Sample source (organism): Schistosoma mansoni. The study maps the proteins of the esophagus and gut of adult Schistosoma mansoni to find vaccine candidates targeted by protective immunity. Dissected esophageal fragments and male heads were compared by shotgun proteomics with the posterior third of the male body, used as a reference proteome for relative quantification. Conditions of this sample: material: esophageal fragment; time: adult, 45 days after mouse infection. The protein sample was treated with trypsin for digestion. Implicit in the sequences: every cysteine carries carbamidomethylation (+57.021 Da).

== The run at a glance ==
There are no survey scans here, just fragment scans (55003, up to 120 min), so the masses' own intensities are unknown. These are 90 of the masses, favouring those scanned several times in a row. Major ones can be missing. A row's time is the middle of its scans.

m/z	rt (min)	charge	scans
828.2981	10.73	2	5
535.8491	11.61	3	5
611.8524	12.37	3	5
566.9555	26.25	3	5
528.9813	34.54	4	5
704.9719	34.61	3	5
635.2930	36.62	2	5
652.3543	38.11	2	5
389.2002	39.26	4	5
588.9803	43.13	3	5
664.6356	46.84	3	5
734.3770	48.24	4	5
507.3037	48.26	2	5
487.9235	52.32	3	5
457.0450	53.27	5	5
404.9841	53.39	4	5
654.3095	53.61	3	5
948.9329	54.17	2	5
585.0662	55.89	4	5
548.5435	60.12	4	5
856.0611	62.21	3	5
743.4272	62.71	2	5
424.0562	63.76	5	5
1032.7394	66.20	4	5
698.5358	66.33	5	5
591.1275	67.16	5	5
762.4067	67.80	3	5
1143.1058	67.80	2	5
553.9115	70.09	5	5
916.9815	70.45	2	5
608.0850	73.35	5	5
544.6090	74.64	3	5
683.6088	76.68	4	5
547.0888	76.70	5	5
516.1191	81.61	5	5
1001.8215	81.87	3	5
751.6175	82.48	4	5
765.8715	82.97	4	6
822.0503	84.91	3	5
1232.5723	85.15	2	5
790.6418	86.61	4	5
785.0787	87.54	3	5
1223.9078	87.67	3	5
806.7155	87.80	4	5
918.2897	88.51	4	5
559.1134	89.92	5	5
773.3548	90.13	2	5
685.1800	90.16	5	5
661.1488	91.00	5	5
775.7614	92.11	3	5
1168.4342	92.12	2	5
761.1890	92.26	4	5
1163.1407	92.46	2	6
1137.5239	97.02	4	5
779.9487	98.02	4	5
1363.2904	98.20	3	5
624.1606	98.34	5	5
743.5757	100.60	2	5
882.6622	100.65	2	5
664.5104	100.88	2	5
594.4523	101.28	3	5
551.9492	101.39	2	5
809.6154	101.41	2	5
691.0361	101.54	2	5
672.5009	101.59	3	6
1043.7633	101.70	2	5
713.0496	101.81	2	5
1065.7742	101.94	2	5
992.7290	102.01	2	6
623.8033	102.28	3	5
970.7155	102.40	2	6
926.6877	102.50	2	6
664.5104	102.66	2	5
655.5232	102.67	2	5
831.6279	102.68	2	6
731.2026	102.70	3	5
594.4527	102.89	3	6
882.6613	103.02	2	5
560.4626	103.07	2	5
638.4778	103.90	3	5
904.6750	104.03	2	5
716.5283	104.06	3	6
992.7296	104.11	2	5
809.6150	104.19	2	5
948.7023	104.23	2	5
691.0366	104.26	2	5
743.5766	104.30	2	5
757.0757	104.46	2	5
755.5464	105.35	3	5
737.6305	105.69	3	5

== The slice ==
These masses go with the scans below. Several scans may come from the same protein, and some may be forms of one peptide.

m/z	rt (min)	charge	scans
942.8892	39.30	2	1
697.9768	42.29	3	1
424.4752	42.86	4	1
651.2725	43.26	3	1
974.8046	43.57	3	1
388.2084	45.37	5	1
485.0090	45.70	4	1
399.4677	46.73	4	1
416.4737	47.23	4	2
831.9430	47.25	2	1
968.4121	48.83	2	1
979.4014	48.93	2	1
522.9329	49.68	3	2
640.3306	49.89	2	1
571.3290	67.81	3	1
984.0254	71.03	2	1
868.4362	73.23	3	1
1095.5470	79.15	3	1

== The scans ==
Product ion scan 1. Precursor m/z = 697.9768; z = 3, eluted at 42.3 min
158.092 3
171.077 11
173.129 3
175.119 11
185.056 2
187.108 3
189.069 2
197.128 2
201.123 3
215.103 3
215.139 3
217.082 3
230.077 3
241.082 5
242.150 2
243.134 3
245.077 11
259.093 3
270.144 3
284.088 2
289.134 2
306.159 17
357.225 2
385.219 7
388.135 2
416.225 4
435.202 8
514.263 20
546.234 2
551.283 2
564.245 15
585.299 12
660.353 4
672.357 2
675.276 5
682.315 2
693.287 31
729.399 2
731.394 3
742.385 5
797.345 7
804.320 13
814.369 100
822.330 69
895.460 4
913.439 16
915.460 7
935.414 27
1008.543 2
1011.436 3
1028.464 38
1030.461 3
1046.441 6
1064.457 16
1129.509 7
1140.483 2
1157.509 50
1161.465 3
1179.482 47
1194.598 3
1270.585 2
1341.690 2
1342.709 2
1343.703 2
Suggested sequence: REVEANDVDEIEEEEMR - high
Labelled peaks: 158.092 -> y1-NH3, 175.119 -> y1, 187.108 -> internal-DV-CO, 215.103 -> internal-DV, 215.139 -> internal-EI-CO, 217.082 -> internal-DE-CO, 230.077 -> internal-ND, 241.082 -> internal-EE-H2O, 243.134 -> internal-EI, 245.077 -> internal-DE, 259.093 -> internal-EE, 289.134 -> y2-NH3, 306.159 -> y2, 357.225 -> a3, 385.219 -> b3, 388.135 -> internal-EEE, 435.202 -> y3, 514.263 -> b4, 546.234 -> y4-H2O, 564.245 -> y4, 585.299 -> b5, 675.276 -> y5-H2O, 682.315 -> b6-NH3, 693.287 -> y5, 797.345 -> b7-NH3, 804.320 -> y6-H2O, 814.369 -> b7, 822.330 -> y6, 913.439 -> b8, 935.414 -> y7, 1011.436 -> b9-NH3, 1028.464 -> b9, 1046.441 -> y8-H2O, 1064.457 -> y8, 1129.509 -> a10, 1140.483 -> b10-NH3, 1157.509 -> b10, 1161.465 -> y9-H2O, 1179.482 -> y9, 1270.585 -> b11

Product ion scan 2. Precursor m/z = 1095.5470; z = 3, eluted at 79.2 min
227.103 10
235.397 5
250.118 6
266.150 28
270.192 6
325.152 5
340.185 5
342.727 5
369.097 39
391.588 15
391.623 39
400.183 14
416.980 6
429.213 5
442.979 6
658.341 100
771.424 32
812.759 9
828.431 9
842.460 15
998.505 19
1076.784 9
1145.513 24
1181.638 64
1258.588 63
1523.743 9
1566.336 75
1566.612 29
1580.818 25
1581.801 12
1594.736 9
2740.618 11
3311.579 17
Suggested sequence: KYEFDLSFDIPVSYPSTNPELALPELDGK - fairly high
Labelled peaks: 227.103 -> internal-PE, 340.185 -> internal-PEL, 400.183 -> internal-PSTN, 658.341 -> y6, 771.424 -> y7, 842.460 -> y8, 1145.513 -> b9, 1181.638 -> y11, 1258.588 -> b10, 1523.743 -> b13-H2O, 1580.818 -> y15

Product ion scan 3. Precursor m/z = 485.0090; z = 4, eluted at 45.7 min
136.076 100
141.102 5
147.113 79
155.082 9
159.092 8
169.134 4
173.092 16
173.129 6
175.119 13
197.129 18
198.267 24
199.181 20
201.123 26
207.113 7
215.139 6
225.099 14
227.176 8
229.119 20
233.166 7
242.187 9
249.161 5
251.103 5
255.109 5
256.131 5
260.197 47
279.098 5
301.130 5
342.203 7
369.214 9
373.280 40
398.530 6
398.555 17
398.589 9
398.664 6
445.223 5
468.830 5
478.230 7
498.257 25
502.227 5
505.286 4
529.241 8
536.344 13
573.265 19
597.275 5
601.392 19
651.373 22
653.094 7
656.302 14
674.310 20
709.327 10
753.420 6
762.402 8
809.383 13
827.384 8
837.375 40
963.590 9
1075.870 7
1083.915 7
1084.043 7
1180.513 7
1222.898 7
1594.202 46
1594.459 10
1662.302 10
Suggested sequence: ADRTETYHSFKDILLK - high
Labelled peaks: 136.076 -> imm(Y), 147.113 -> y1, 199.181 -> internal-IL-CO, 201.123 -> internal-DI-CO, 225.099 -> internal-HS, 227.176 -> internal-IL, 229.119 -> internal-DI, 242.187 -> y2-H2O, 260.197 -> y2, 301.130 -> internal-YH, 342.203 -> internal-DIL, 373.280 -> y3, 478.230 -> internal-SFKD, 502.227 -> internal-DRTE, 573.265 -> b5, 601.392 -> y5, 656.302 -> b6-H2O, 674.310 -> b6, 809.383 -> a7, 837.375 -> b7, 963.590 -> y8

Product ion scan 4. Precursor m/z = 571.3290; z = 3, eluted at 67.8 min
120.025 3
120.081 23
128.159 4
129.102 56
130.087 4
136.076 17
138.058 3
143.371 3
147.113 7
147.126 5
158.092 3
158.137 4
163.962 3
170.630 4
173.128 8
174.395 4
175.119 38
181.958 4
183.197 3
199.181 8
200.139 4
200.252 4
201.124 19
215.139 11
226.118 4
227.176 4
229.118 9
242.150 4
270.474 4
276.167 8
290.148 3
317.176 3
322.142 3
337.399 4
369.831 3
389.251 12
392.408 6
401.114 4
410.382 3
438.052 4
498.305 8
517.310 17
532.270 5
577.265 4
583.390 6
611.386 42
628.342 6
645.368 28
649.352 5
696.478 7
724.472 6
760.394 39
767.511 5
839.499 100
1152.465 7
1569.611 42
Suggested sequence: LRDLLLDIDQQLTR - high
Labelled peaks: 158.092 -> y1-NH3, 175.119 -> y1, 199.181 -> internal-LL-CO, 201.124 -> internal-DL-CO, 215.139 -> internal-LT, 227.176 -> internal-LL, 229.118 -> internal-DL, 242.150 -> internal-QL, 276.167 -> y2, 389.251 -> y3, 498.305 -> b4, 517.310 -> y4, 583.390 -> a5, 611.386 -> b5, 628.342 -> y5-NH3, 645.368 -> y5, 696.478 -> a6, 724.472 -> b6, 760.394 -> y6, 839.499 -> b7

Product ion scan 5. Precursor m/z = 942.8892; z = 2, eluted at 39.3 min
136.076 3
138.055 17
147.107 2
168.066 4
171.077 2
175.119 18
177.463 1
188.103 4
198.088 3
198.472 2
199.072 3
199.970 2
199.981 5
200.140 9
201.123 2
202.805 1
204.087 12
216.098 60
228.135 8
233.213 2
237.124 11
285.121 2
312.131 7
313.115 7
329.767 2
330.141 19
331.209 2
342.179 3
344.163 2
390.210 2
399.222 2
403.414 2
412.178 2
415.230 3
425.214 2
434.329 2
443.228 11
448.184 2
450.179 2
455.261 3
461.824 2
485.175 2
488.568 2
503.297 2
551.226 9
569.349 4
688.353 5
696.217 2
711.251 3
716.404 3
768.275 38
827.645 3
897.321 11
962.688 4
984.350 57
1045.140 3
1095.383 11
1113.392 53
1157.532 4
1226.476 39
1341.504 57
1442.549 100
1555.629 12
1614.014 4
Suggested sequence: NTNITDLESEGCTCDR - high
Labelled peaks: 175.119 -> y1, 188.103 -> a2, 198.088 -> b2-H2O, 199.072 -> b2-NH3, 200.140 -> internal-NI-CO, 216.098 -> b2, 228.135 -> internal-NI, 312.131 -> b3-H2O, 313.115 -> b3-NH3, 330.141 -> b3, 415.230 -> a4, 425.214 -> b4-H2O, 443.228 -> b4, 450.179 -> y3, 551.226 -> y4, 711.251 -> y5, 768.275 -> y6, 897.321 -> y7, 984.350 -> y8, 1095.383 -> y9-H2O, 1113.392 -> y9, 1226.476 -> y10, 1341.504 -> y11, 1442.549 -> y12, 1555.629 -> y13

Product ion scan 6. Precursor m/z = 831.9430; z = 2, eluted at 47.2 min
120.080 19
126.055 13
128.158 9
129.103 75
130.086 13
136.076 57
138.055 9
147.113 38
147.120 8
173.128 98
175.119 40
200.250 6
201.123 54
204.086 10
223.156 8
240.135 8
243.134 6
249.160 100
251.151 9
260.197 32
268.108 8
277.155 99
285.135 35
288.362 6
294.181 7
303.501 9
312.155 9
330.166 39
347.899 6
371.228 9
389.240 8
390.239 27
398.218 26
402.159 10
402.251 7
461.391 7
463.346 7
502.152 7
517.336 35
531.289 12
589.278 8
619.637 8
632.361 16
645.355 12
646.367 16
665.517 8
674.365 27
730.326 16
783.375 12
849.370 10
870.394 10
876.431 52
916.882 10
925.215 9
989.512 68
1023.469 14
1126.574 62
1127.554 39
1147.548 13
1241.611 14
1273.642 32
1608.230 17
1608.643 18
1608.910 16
Suggested sequence: YIIFHIEDDKEIK - high
Labelled peaks: 120.080 -> imm(F), 129.103 -> y1-H2O, 130.086 -> y1-NH3, 136.076 -> imm(Y), 147.113 -> y1, 223.156 -> internal-HI-CO, 243.134 -> internal-IE, 249.160 -> a2, 251.151 -> internal-HI, 260.197 -> y2, 277.155 -> b2, 285.135 -> internal-FH, 371.228 -> y3-H2O, 389.240 -> y3, 390.239 -> b3, 398.218 -> internal-IFH, 517.336 -> y4, 632.361 -> y5, 646.367 -> a5, 674.365 -> b5, 876.431 -> y7, 989.512 -> y8, 1126.574 -> y9, 1273.642 -> y10

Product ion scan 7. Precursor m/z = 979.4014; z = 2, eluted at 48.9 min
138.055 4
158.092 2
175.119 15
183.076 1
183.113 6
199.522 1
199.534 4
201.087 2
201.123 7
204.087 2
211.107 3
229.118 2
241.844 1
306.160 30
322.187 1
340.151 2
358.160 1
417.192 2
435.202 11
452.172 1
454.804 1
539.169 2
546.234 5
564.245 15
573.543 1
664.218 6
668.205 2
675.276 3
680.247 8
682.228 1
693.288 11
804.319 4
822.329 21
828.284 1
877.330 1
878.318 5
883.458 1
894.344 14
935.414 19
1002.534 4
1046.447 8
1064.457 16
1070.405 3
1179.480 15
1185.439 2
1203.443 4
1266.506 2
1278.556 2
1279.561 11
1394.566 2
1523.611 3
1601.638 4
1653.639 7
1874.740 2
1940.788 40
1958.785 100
Relative to scan 1, the neutral mass is about 134.12 Da lighter. Shared peaks include that scan's y2, y3, y4, y5, y6, y7, y8 and y9. Moved by the same mass: that scan's b7 to 680.247 (b6 here), b9 to 894.344 (b8 here).
Suggested sequence: EVEANDVDEIEEEEMR, carrying a sodium ion in place of a proton (+21.982 Da) at an undetermined site - fairly high
Labelled peaks: 158.092 -> y1-NH3, 175.119 -> y1, 183.076 -> internal-EA-H2O, 201.087 -> internal-EA, 201.123 -> a2, 211.107 -> b2-H2O, 229.118 -> b2, 306.160 -> y2, 340.151 -> b3-H2O, 358.160 -> b3, 417.192 -> y3-H2O, 435.202 -> y3, 546.234 -> y4-H2O, 564.245 -> y4, 675.276 -> y5-H2O, 680.247 -> b6, 693.288 -> y5, 804.319 -> y6-H2O, 822.329 -> y6, 894.344 -> b8, 935.414 -> y7, 1046.447 -> y8-H2O, 1064.457 -> y8, 1179.480 -> y9, 1278.556 -> y10, 1394.566 -> b12, 1523.611 -> b13

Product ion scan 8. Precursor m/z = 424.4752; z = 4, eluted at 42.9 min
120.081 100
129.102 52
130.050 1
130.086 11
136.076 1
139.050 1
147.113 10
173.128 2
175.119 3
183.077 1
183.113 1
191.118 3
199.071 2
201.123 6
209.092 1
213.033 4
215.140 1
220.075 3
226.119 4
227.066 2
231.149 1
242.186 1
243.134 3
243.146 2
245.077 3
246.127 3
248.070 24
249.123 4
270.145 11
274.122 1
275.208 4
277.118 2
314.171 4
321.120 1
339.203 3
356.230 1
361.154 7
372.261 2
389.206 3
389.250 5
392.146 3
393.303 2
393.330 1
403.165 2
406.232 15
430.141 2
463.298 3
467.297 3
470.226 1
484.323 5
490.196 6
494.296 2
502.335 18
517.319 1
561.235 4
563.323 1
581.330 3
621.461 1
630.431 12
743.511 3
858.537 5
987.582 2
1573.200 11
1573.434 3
Suggested sequence: SCIEAFEDLKLNKK - high
Labelled peaks: 120.081 -> imm(F), 129.102 -> y1-H2O, 130.086 -> y1-NH3, 147.113 -> y1, 215.140 -> internal-IE-CO, 220.075 -> a2, 227.066 -> internal-ED-H2O, 242.186 -> internal-LK, 243.134 -> internal-IE, 243.146 -> internal-NK, 245.077 -> internal-ED, 246.127 -> internal-CI-CO, 248.070 -> b2, 249.123 -> internal-FE-CO, 274.122 -> internal-CI, 275.208 -> y2, 277.118 -> internal-FE, 314.171 -> internal-IEA, 356.230 -> internal-KLN, 361.154 -> b3, 372.261 -> y6²⁺, 389.250 -> y3, 392.146 -> internal-FED, 403.165 -> internal-CIE, 484.323 -> y4-H2O, 490.196 -> b4, 494.296 -> y8²⁺, 502.335 -> y4, 561.235 -> b5, 630.431 -> y5, 743.511 -> y6, 858.537 -> y7, 987.582 -> y8

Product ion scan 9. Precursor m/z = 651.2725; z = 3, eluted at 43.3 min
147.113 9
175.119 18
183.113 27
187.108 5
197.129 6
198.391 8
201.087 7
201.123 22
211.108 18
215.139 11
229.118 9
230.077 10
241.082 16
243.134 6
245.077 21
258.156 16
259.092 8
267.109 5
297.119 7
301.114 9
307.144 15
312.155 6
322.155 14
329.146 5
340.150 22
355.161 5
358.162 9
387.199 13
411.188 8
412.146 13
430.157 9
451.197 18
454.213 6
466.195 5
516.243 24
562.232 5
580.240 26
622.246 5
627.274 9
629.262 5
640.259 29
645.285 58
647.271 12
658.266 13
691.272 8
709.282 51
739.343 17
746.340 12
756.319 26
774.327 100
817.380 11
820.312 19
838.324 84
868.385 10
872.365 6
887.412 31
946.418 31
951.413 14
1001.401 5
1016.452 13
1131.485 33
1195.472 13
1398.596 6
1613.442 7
Compared with scan 7, the neutral mass is about 5.99 Da lighter. Recurring here: that scan's b2, b3 and y1.
Suggested sequence: EVEANDVDEIEEEEM[Oxidation]R - high
Labelled peaks: 175.119 -> y1, 201.123 -> a2, 211.108 -> b2-H2O, 229.118 -> b2, 258.156 -> y2-CH4SO, 301.114 -> internal-AND, 322.155 -> y2, 329.146 -> internal-NDV, 340.150 -> b3-H2O, 358.162 -> b3, 387.199 -> y3-CH4SO, 411.188 -> b4-H2O, 430.157 -> internal-EAND, 451.197 -> y3, 516.243 -> y4-CH4SO, 562.232 -> y4-H2O, 580.240 -> y4, 640.259 -> b6-H2O, 645.285 -> y5-CH4SO, 658.266 -> b6, 691.272 -> y5-H2O, 709.282 -> y5, 774.327 -> y6-CH4SO, 820.312 -> y6-H2O, 838.324 -> y6, 872.365 -> b8, 887.412 -> y7-CH4SO, 951.413 -> y7, 1001.401 -> b9, 1016.452 -> y8-CH4SO, 1131.485 -> y9-CH4SO, 1195.472 -> y9

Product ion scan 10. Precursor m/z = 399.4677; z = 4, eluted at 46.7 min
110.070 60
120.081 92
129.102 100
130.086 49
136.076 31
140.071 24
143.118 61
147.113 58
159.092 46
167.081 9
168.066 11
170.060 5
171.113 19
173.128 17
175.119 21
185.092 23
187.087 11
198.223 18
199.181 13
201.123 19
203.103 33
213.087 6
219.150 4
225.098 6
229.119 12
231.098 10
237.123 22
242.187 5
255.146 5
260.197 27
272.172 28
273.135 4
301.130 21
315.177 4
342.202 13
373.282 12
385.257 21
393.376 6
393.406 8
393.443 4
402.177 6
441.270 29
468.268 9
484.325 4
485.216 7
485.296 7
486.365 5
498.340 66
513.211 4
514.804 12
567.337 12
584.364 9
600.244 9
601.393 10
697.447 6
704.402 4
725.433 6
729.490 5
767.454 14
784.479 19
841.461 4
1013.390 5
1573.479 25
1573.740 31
Compared with scan 3, this peptide measures about 342.17 Da lighter. Recurring here: that scan's y1, y2, y3 and y5. Shifted by that mass: scan 3's b5 to 231.098 (b2 here).
Suggested sequence: TETYHSFKDILLK - high
Labelled peaks: 110.070 -> imm(H), 120.081 -> imm(F), 129.102 -> y1-H2O, 130.086 -> y1-NH3, 136.076 -> imm(Y), 147.113 -> y1, 203.103 -> a2, 213.087 -> b2-H2O, 231.098 -> b2, 242.187 -> y2-H2O, 260.197 -> y2, 342.202 -> internal-DIL, 373.282 -> y3, 402.177 -> internal-TYH, 486.365 -> y4, 584.364 -> y5-NH3, 601.393 -> y5, 729.490 -> y6

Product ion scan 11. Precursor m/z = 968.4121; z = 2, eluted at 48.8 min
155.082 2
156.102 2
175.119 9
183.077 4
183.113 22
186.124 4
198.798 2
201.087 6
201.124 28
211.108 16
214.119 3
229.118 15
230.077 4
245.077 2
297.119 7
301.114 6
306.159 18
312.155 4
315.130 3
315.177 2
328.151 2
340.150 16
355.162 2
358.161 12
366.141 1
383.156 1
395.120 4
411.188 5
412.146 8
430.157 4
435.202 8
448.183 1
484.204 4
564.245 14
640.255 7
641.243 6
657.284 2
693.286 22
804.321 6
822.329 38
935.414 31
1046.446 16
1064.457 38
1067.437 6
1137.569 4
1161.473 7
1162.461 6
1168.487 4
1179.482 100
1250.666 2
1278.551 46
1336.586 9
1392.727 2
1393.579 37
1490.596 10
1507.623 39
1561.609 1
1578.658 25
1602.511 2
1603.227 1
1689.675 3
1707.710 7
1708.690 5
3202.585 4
Compared with scan 9, the neutral mass is about 15.99 Da lighter. Shared peaks include that scan's b2, b3 and y1. Shifted by that mass: that scan's y3 to 435.202, y4 to 564.245, y5 to 693.286, y6 to 822.329, y7 to 935.414.
Suggested sequence: EVEANDVDEIEEEEMR - high
Labelled peaks: 175.119 -> y1, 183.077 -> internal-EA-H2O, 201.087 -> internal-EA, 201.124 -> a2, 211.108 -> b2-H2O, 229.118 -> b2, 230.077 -> internal-ND, 245.077 -> internal-DE, 297.119 -> internal-EAN-H2O, 301.114 -> internal-AND, 306.159 -> y2, 315.130 -> internal-EAN, 340.150 -> b3-H2O, 358.161 -> b3, 411.188 -> b4-H2O, 430.157 -> internal-EAND, 435.202 -> y3, 564.245 -> y4, 640.255 -> b6-H2O, 641.243 -> b6-NH3, 693.286 -> y5, 804.321 -> y6-H2O, 822.329 -> y6, 935.414 -> y7, 1046.446 -> y8-H2O, 1064.457 -> y8, 1161.473 -> y9-H2O, 1162.461 -> y9-NH3, 1179.482 -> y9, 1278.551 -> y10, 1393.579 -> y11, 1490.596 -> y12-NH3, 1507.623 -> y12, 1578.658 -> y13, 1707.710 -> y14

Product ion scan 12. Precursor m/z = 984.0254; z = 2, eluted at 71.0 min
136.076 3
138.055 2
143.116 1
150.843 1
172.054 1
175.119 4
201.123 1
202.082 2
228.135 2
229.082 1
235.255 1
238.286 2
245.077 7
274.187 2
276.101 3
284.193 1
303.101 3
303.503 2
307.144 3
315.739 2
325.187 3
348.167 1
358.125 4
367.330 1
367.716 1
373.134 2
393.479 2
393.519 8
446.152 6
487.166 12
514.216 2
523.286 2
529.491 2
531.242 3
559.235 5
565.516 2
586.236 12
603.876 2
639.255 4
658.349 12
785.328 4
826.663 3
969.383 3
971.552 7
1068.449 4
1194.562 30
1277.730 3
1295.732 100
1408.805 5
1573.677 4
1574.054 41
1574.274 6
Suggested sequence: NSEDLLPNLSIIPGTEVR - fairly high
Labelled peaks: 175.119 -> y1, 201.123 -> internal-LS, 202.082 -> b2, 228.135 -> internal-NL, 245.077 -> internal-ED, 274.187 -> y2, 325.187 -> internal-LPN, 446.152 -> b4, 531.242 -> a5, 559.235 -> b5, 658.349 -> y6, 971.552 -> y9, 1277.730 -> y12-H2O, 1295.732 -> y12, 1408.805 -> y13

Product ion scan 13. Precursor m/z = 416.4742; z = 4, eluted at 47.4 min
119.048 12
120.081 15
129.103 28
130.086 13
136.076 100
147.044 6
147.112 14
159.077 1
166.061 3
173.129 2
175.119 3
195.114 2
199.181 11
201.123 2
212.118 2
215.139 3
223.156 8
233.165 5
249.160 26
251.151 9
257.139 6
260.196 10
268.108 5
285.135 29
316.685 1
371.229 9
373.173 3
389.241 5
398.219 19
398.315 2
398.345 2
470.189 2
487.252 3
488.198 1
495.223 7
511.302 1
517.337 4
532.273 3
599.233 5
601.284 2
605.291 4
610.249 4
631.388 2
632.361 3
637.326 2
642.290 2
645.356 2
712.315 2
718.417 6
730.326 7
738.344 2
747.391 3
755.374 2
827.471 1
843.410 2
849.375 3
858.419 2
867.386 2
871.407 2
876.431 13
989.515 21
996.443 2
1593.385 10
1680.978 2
The same neutral mass as scan 6, in a different charge state and at about the same time. Shared peaks include scan 6's y1, y2, y3, y4, y5, y7 and y8.
Suggested sequence: YIIFHIEDDKEIK - high
Labelled peaks: 120.081 -> imm(F), 129.103 -> y1-H2O, 130.086 -> y1-NH3, 136.076 -> imm(Y), 147.112 -> y1, 223.156 -> internal-HI-CO, 249.160 -> a2, 251.151 -> internal-HI, 257.139 -> internal-FH-CO, 260.196 -> y2, 285.135 -> internal-FH, 316.685 -> y5²⁺, 371.229 -> y3-H2O, 373.173 -> internal-DKE, 389.241 -> y3, 398.219 -> internal-IFH, 488.198 -> internal-EDDK, 495.223 -> internal-HIED, 511.302 -> internal-IIFH, 517.337 -> y4, 632.361 -> y5, 637.326 -> y10²⁺, 747.391 -> y6, 858.419 -> y7-H2O, 876.431 -> y7, 989.515 -> y8

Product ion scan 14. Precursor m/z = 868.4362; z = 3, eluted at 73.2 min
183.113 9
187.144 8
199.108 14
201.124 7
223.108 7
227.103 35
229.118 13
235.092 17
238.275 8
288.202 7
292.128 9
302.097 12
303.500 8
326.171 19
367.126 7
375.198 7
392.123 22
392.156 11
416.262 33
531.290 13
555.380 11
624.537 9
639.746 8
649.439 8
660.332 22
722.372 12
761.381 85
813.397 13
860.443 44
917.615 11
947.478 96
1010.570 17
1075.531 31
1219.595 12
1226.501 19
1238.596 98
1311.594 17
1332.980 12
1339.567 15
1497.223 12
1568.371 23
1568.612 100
Suggested sequence: AIDEGVDLLNPEVYQSVTEDQLR - fairly high
Labelled peaks: 183.113 -> internal-VT-H2O, 199.108 -> internal-PE-CO, 201.124 -> internal-VT, 227.103 -> internal-PE, 229.118 -> internal-ID, 288.202 -> y2, 292.128 -> internal-YQ, 302.097 -> internal-DEG, 326.171 -> internal-PEV, 416.262 -> y3, 531.290 -> y4, 660.332 -> y5, 761.381 -> y6, 813.397 -> b8, 860.443 -> y7, 947.478 -> y8, 1075.531 -> y9, 1238.596 -> y10

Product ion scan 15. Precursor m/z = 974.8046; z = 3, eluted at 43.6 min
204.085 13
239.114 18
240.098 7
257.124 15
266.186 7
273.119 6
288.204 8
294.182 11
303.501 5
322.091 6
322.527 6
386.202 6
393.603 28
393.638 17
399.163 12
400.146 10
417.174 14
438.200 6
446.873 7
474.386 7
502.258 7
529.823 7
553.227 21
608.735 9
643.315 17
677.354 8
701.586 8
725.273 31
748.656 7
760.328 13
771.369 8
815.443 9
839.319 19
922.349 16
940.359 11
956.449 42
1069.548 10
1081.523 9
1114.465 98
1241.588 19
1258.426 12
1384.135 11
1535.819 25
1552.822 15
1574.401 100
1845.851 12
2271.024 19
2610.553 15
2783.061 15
Suggested sequence: no confident match

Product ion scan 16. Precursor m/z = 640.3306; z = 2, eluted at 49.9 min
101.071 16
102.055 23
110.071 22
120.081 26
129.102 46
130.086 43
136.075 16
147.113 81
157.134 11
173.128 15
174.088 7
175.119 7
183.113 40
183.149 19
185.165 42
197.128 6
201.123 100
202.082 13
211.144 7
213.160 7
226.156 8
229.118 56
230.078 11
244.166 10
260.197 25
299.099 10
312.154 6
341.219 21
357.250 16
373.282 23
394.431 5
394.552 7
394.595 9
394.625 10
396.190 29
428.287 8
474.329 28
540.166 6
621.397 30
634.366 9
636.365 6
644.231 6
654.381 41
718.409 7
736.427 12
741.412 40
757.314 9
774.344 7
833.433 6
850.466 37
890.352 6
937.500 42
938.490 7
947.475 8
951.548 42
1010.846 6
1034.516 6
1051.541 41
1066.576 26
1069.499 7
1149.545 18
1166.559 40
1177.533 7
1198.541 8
Suggested sequence: LDNSNDFTLIK - high
Labelled peaks: 120.081 -> imm(F), 129.102 -> y1-H2O, 130.086 -> y1-NH3, 147.113 -> y1, 174.088 -> internal-NS-CO, 201.123 -> a2, 202.082 -> internal-NS, 229.118 -> b2, 230.078 -> internal-DN, 260.197 -> y2, 373.282 -> y3, 474.329 -> y4, 621.397 -> y5, 718.409 -> y6-H2O, 736.427 -> y6, 833.433 -> y7-NH3, 850.466 -> y7, 890.352 -> b8-NH3, 937.500 -> y8, 1034.516 -> y9-NH3, 1051.541 -> y9, 1149.545 -> y10-NH3, 1166.559 -> y10
Apparently also in the isolation window: IVDPLSPEAPIK (2+, m/z 639.87): 213.160 -> b2, 357.250 -> y3, 428.287 -> y4, 654.381 -> y6, 741.412 -> y7, 951.548 -> y9, 1066.576 -> y10

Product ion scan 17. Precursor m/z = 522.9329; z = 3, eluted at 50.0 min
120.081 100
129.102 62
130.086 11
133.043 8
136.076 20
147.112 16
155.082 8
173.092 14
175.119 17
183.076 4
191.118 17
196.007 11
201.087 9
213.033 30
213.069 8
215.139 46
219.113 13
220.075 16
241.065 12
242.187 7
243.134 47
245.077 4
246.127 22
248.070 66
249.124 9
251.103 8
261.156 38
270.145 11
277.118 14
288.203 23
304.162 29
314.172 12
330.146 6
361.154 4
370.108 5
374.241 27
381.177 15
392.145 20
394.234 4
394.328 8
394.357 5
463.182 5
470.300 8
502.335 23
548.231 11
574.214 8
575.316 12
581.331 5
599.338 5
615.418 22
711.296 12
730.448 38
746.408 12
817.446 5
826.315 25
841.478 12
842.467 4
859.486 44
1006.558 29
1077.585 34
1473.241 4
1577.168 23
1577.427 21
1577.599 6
Relative to scan 8, this peptide measures about 128.09 Da lighter. Shared peaks include that scan's b2, b3 and y1. Moved by the same mass: that scan's y3 to 261.156 (y2 here), y4 to 374.241 (y3 here), y5 to 502.335 (y4 here), y6 to 615.418 (y5 here), y7 to 730.448 (y6 here).
Suggested sequence: SCIEAFEDLKLNK - high
Labelled peaks: 120.081 -> imm(F), 129.102 -> y1-H2O, 130.086 -> y1-NH3, 133.043 -> imm(C(cam)), 147.112 -> y1, 173.092 -> internal-EA-CO, 183.076 -> internal-EA-H2O, 191.118 -> internal-AF-CO, 201.087 -> internal-EA, 215.139 -> internal-IE-CO, 219.113 -> internal-AF, 220.075 -> a2, 242.187 -> internal-LK, 243.134 -> internal-IE, 245.077 -> internal-ED, 248.070 -> b2, 249.124 -> internal-FE-CO, 261.156 -> y2, 277.118 -> internal-FE, 314.172 -> internal-IEA, 361.154 -> b3, 374.241 -> y3, 392.145 -> internal-FED, 463.182 -> internal-AFED, 470.300 -> internal-DLKL, 502.335 -> y4, 615.418 -> y5, 730.448 -> y6, 841.478 -> y7-H2O, 842.467 -> y7-NH3, 859.486 -> y7, 1006.558 -> y8, 1077.585 -> y9

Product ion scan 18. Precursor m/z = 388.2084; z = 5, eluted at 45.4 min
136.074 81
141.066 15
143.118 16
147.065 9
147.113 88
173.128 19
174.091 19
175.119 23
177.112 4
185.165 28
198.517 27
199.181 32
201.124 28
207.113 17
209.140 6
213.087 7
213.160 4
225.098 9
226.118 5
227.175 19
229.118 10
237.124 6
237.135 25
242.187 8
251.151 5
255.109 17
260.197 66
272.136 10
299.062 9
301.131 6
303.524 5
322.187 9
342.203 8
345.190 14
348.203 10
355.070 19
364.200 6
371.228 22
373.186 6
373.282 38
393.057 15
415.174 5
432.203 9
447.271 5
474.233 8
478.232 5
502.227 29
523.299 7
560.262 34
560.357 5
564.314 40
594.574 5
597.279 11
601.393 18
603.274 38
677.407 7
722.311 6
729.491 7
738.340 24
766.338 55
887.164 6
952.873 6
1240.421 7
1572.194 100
Same neutral mass as scan 3, at another charge and at about the same time. Shared peaks include that scan's y1, y2, y3 and y5.
Suggested sequence: ADRTETYHSFKDILLK - fairly high
Labelled peaks: 136.074 -> imm(Y), 147.113 -> y1, 242.187 -> y2-H2O, 260.197 -> y2, 342.203 -> internal-DIL, 373.186 -> internal-DRT, 373.282 -> y3, 478.232 -> internal-SFKD, 502.227 -> internal-DRTE, 601.393 -> y5, 729.491 -> y6

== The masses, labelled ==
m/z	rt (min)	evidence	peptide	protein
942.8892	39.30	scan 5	NTNITDLESEGCTCDR	sphingomyelin phosphodiesterase (G4LZ71)
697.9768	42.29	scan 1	REVEANDVDEIEEEEMR	Cofilin, actophorin, putative (G4LX89)
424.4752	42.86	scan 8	SCIEAFEDLKLNKK	Cofilin, actophorin, putative (G4LX89)
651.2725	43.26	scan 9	EVEANDVDEIEEEEM[Oxidation]R	Cofilin, actophorin, putative (G4LX89)
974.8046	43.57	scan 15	not assigned	-
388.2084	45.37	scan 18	ADRTETYHSFKDILLK	Cofilin, actophorin, putative (G4LX89)
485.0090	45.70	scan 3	ADRTETYHSFKDILLK	Cofilin, actophorin, putative (G4LX89)
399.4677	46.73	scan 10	TETYHSFKDILLK	Cofilin, actophorin, putative (G4LX89)
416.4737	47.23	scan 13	YIIFHIEDDKEIK	Cofilin, actophorin, putative (G4LX89)
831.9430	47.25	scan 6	YIIFHIEDDKEIK	Cofilin, actophorin, putative (G4LX89)
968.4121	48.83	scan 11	EVEANDVDEIEEEEMR	Cofilin, actophorin, putative (G4LX89)
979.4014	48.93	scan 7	EVEANDVDEIEEEEMR with a sodium ion in place of a proton (+21.982 Da) (unlocalised)	Cofilin, actophorin, putative (G4LX89)
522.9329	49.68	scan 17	SCIEAFEDLKLNK	Cofilin, actophorin, putative (G4LX89)
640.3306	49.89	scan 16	LDNSNDFTLIK	sphingomyelin phosphodiesterase (G4LZ71)
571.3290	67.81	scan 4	LRDLLLDIDQQLTR	sphingomyelin phosphodiesterase (G4LZ71)
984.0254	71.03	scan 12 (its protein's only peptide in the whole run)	NSEDLLPNLSIIPGTEVR	Protein AAR2 homolog (G4VSZ6) (rests on one peptide)
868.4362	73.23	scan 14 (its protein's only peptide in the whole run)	AIDEGVDLLNPEVYQSVTEDQLR	Queuosine 5'-phosphate N-glycosylase/hydrolase (A0A3Q0KJA5) (rests on one peptide)
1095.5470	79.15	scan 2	KYEFDLSFDIPVSYPSTNPELALPELDGK	Ubiquitin-fold modifier-conjugating enzyme 1 (A0A3Q0KHG1)

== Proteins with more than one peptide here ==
- Scans 1, 3, 6, 7, 8, 9, 10, 11, 13, 17 and 18: 7 peptides of Cofilin, actophorin, putative (G4LX89). These scans cover residues 10-23, 26-38, 43-58 and 115-131 of its 135 residues.
- Scans 4, 5 and 16: 3 peptides of sphingomyelin phosphodiesterase (G4LZ71). These scans cover residues 212-227, 325-338 and 421-431 of its 431 residues.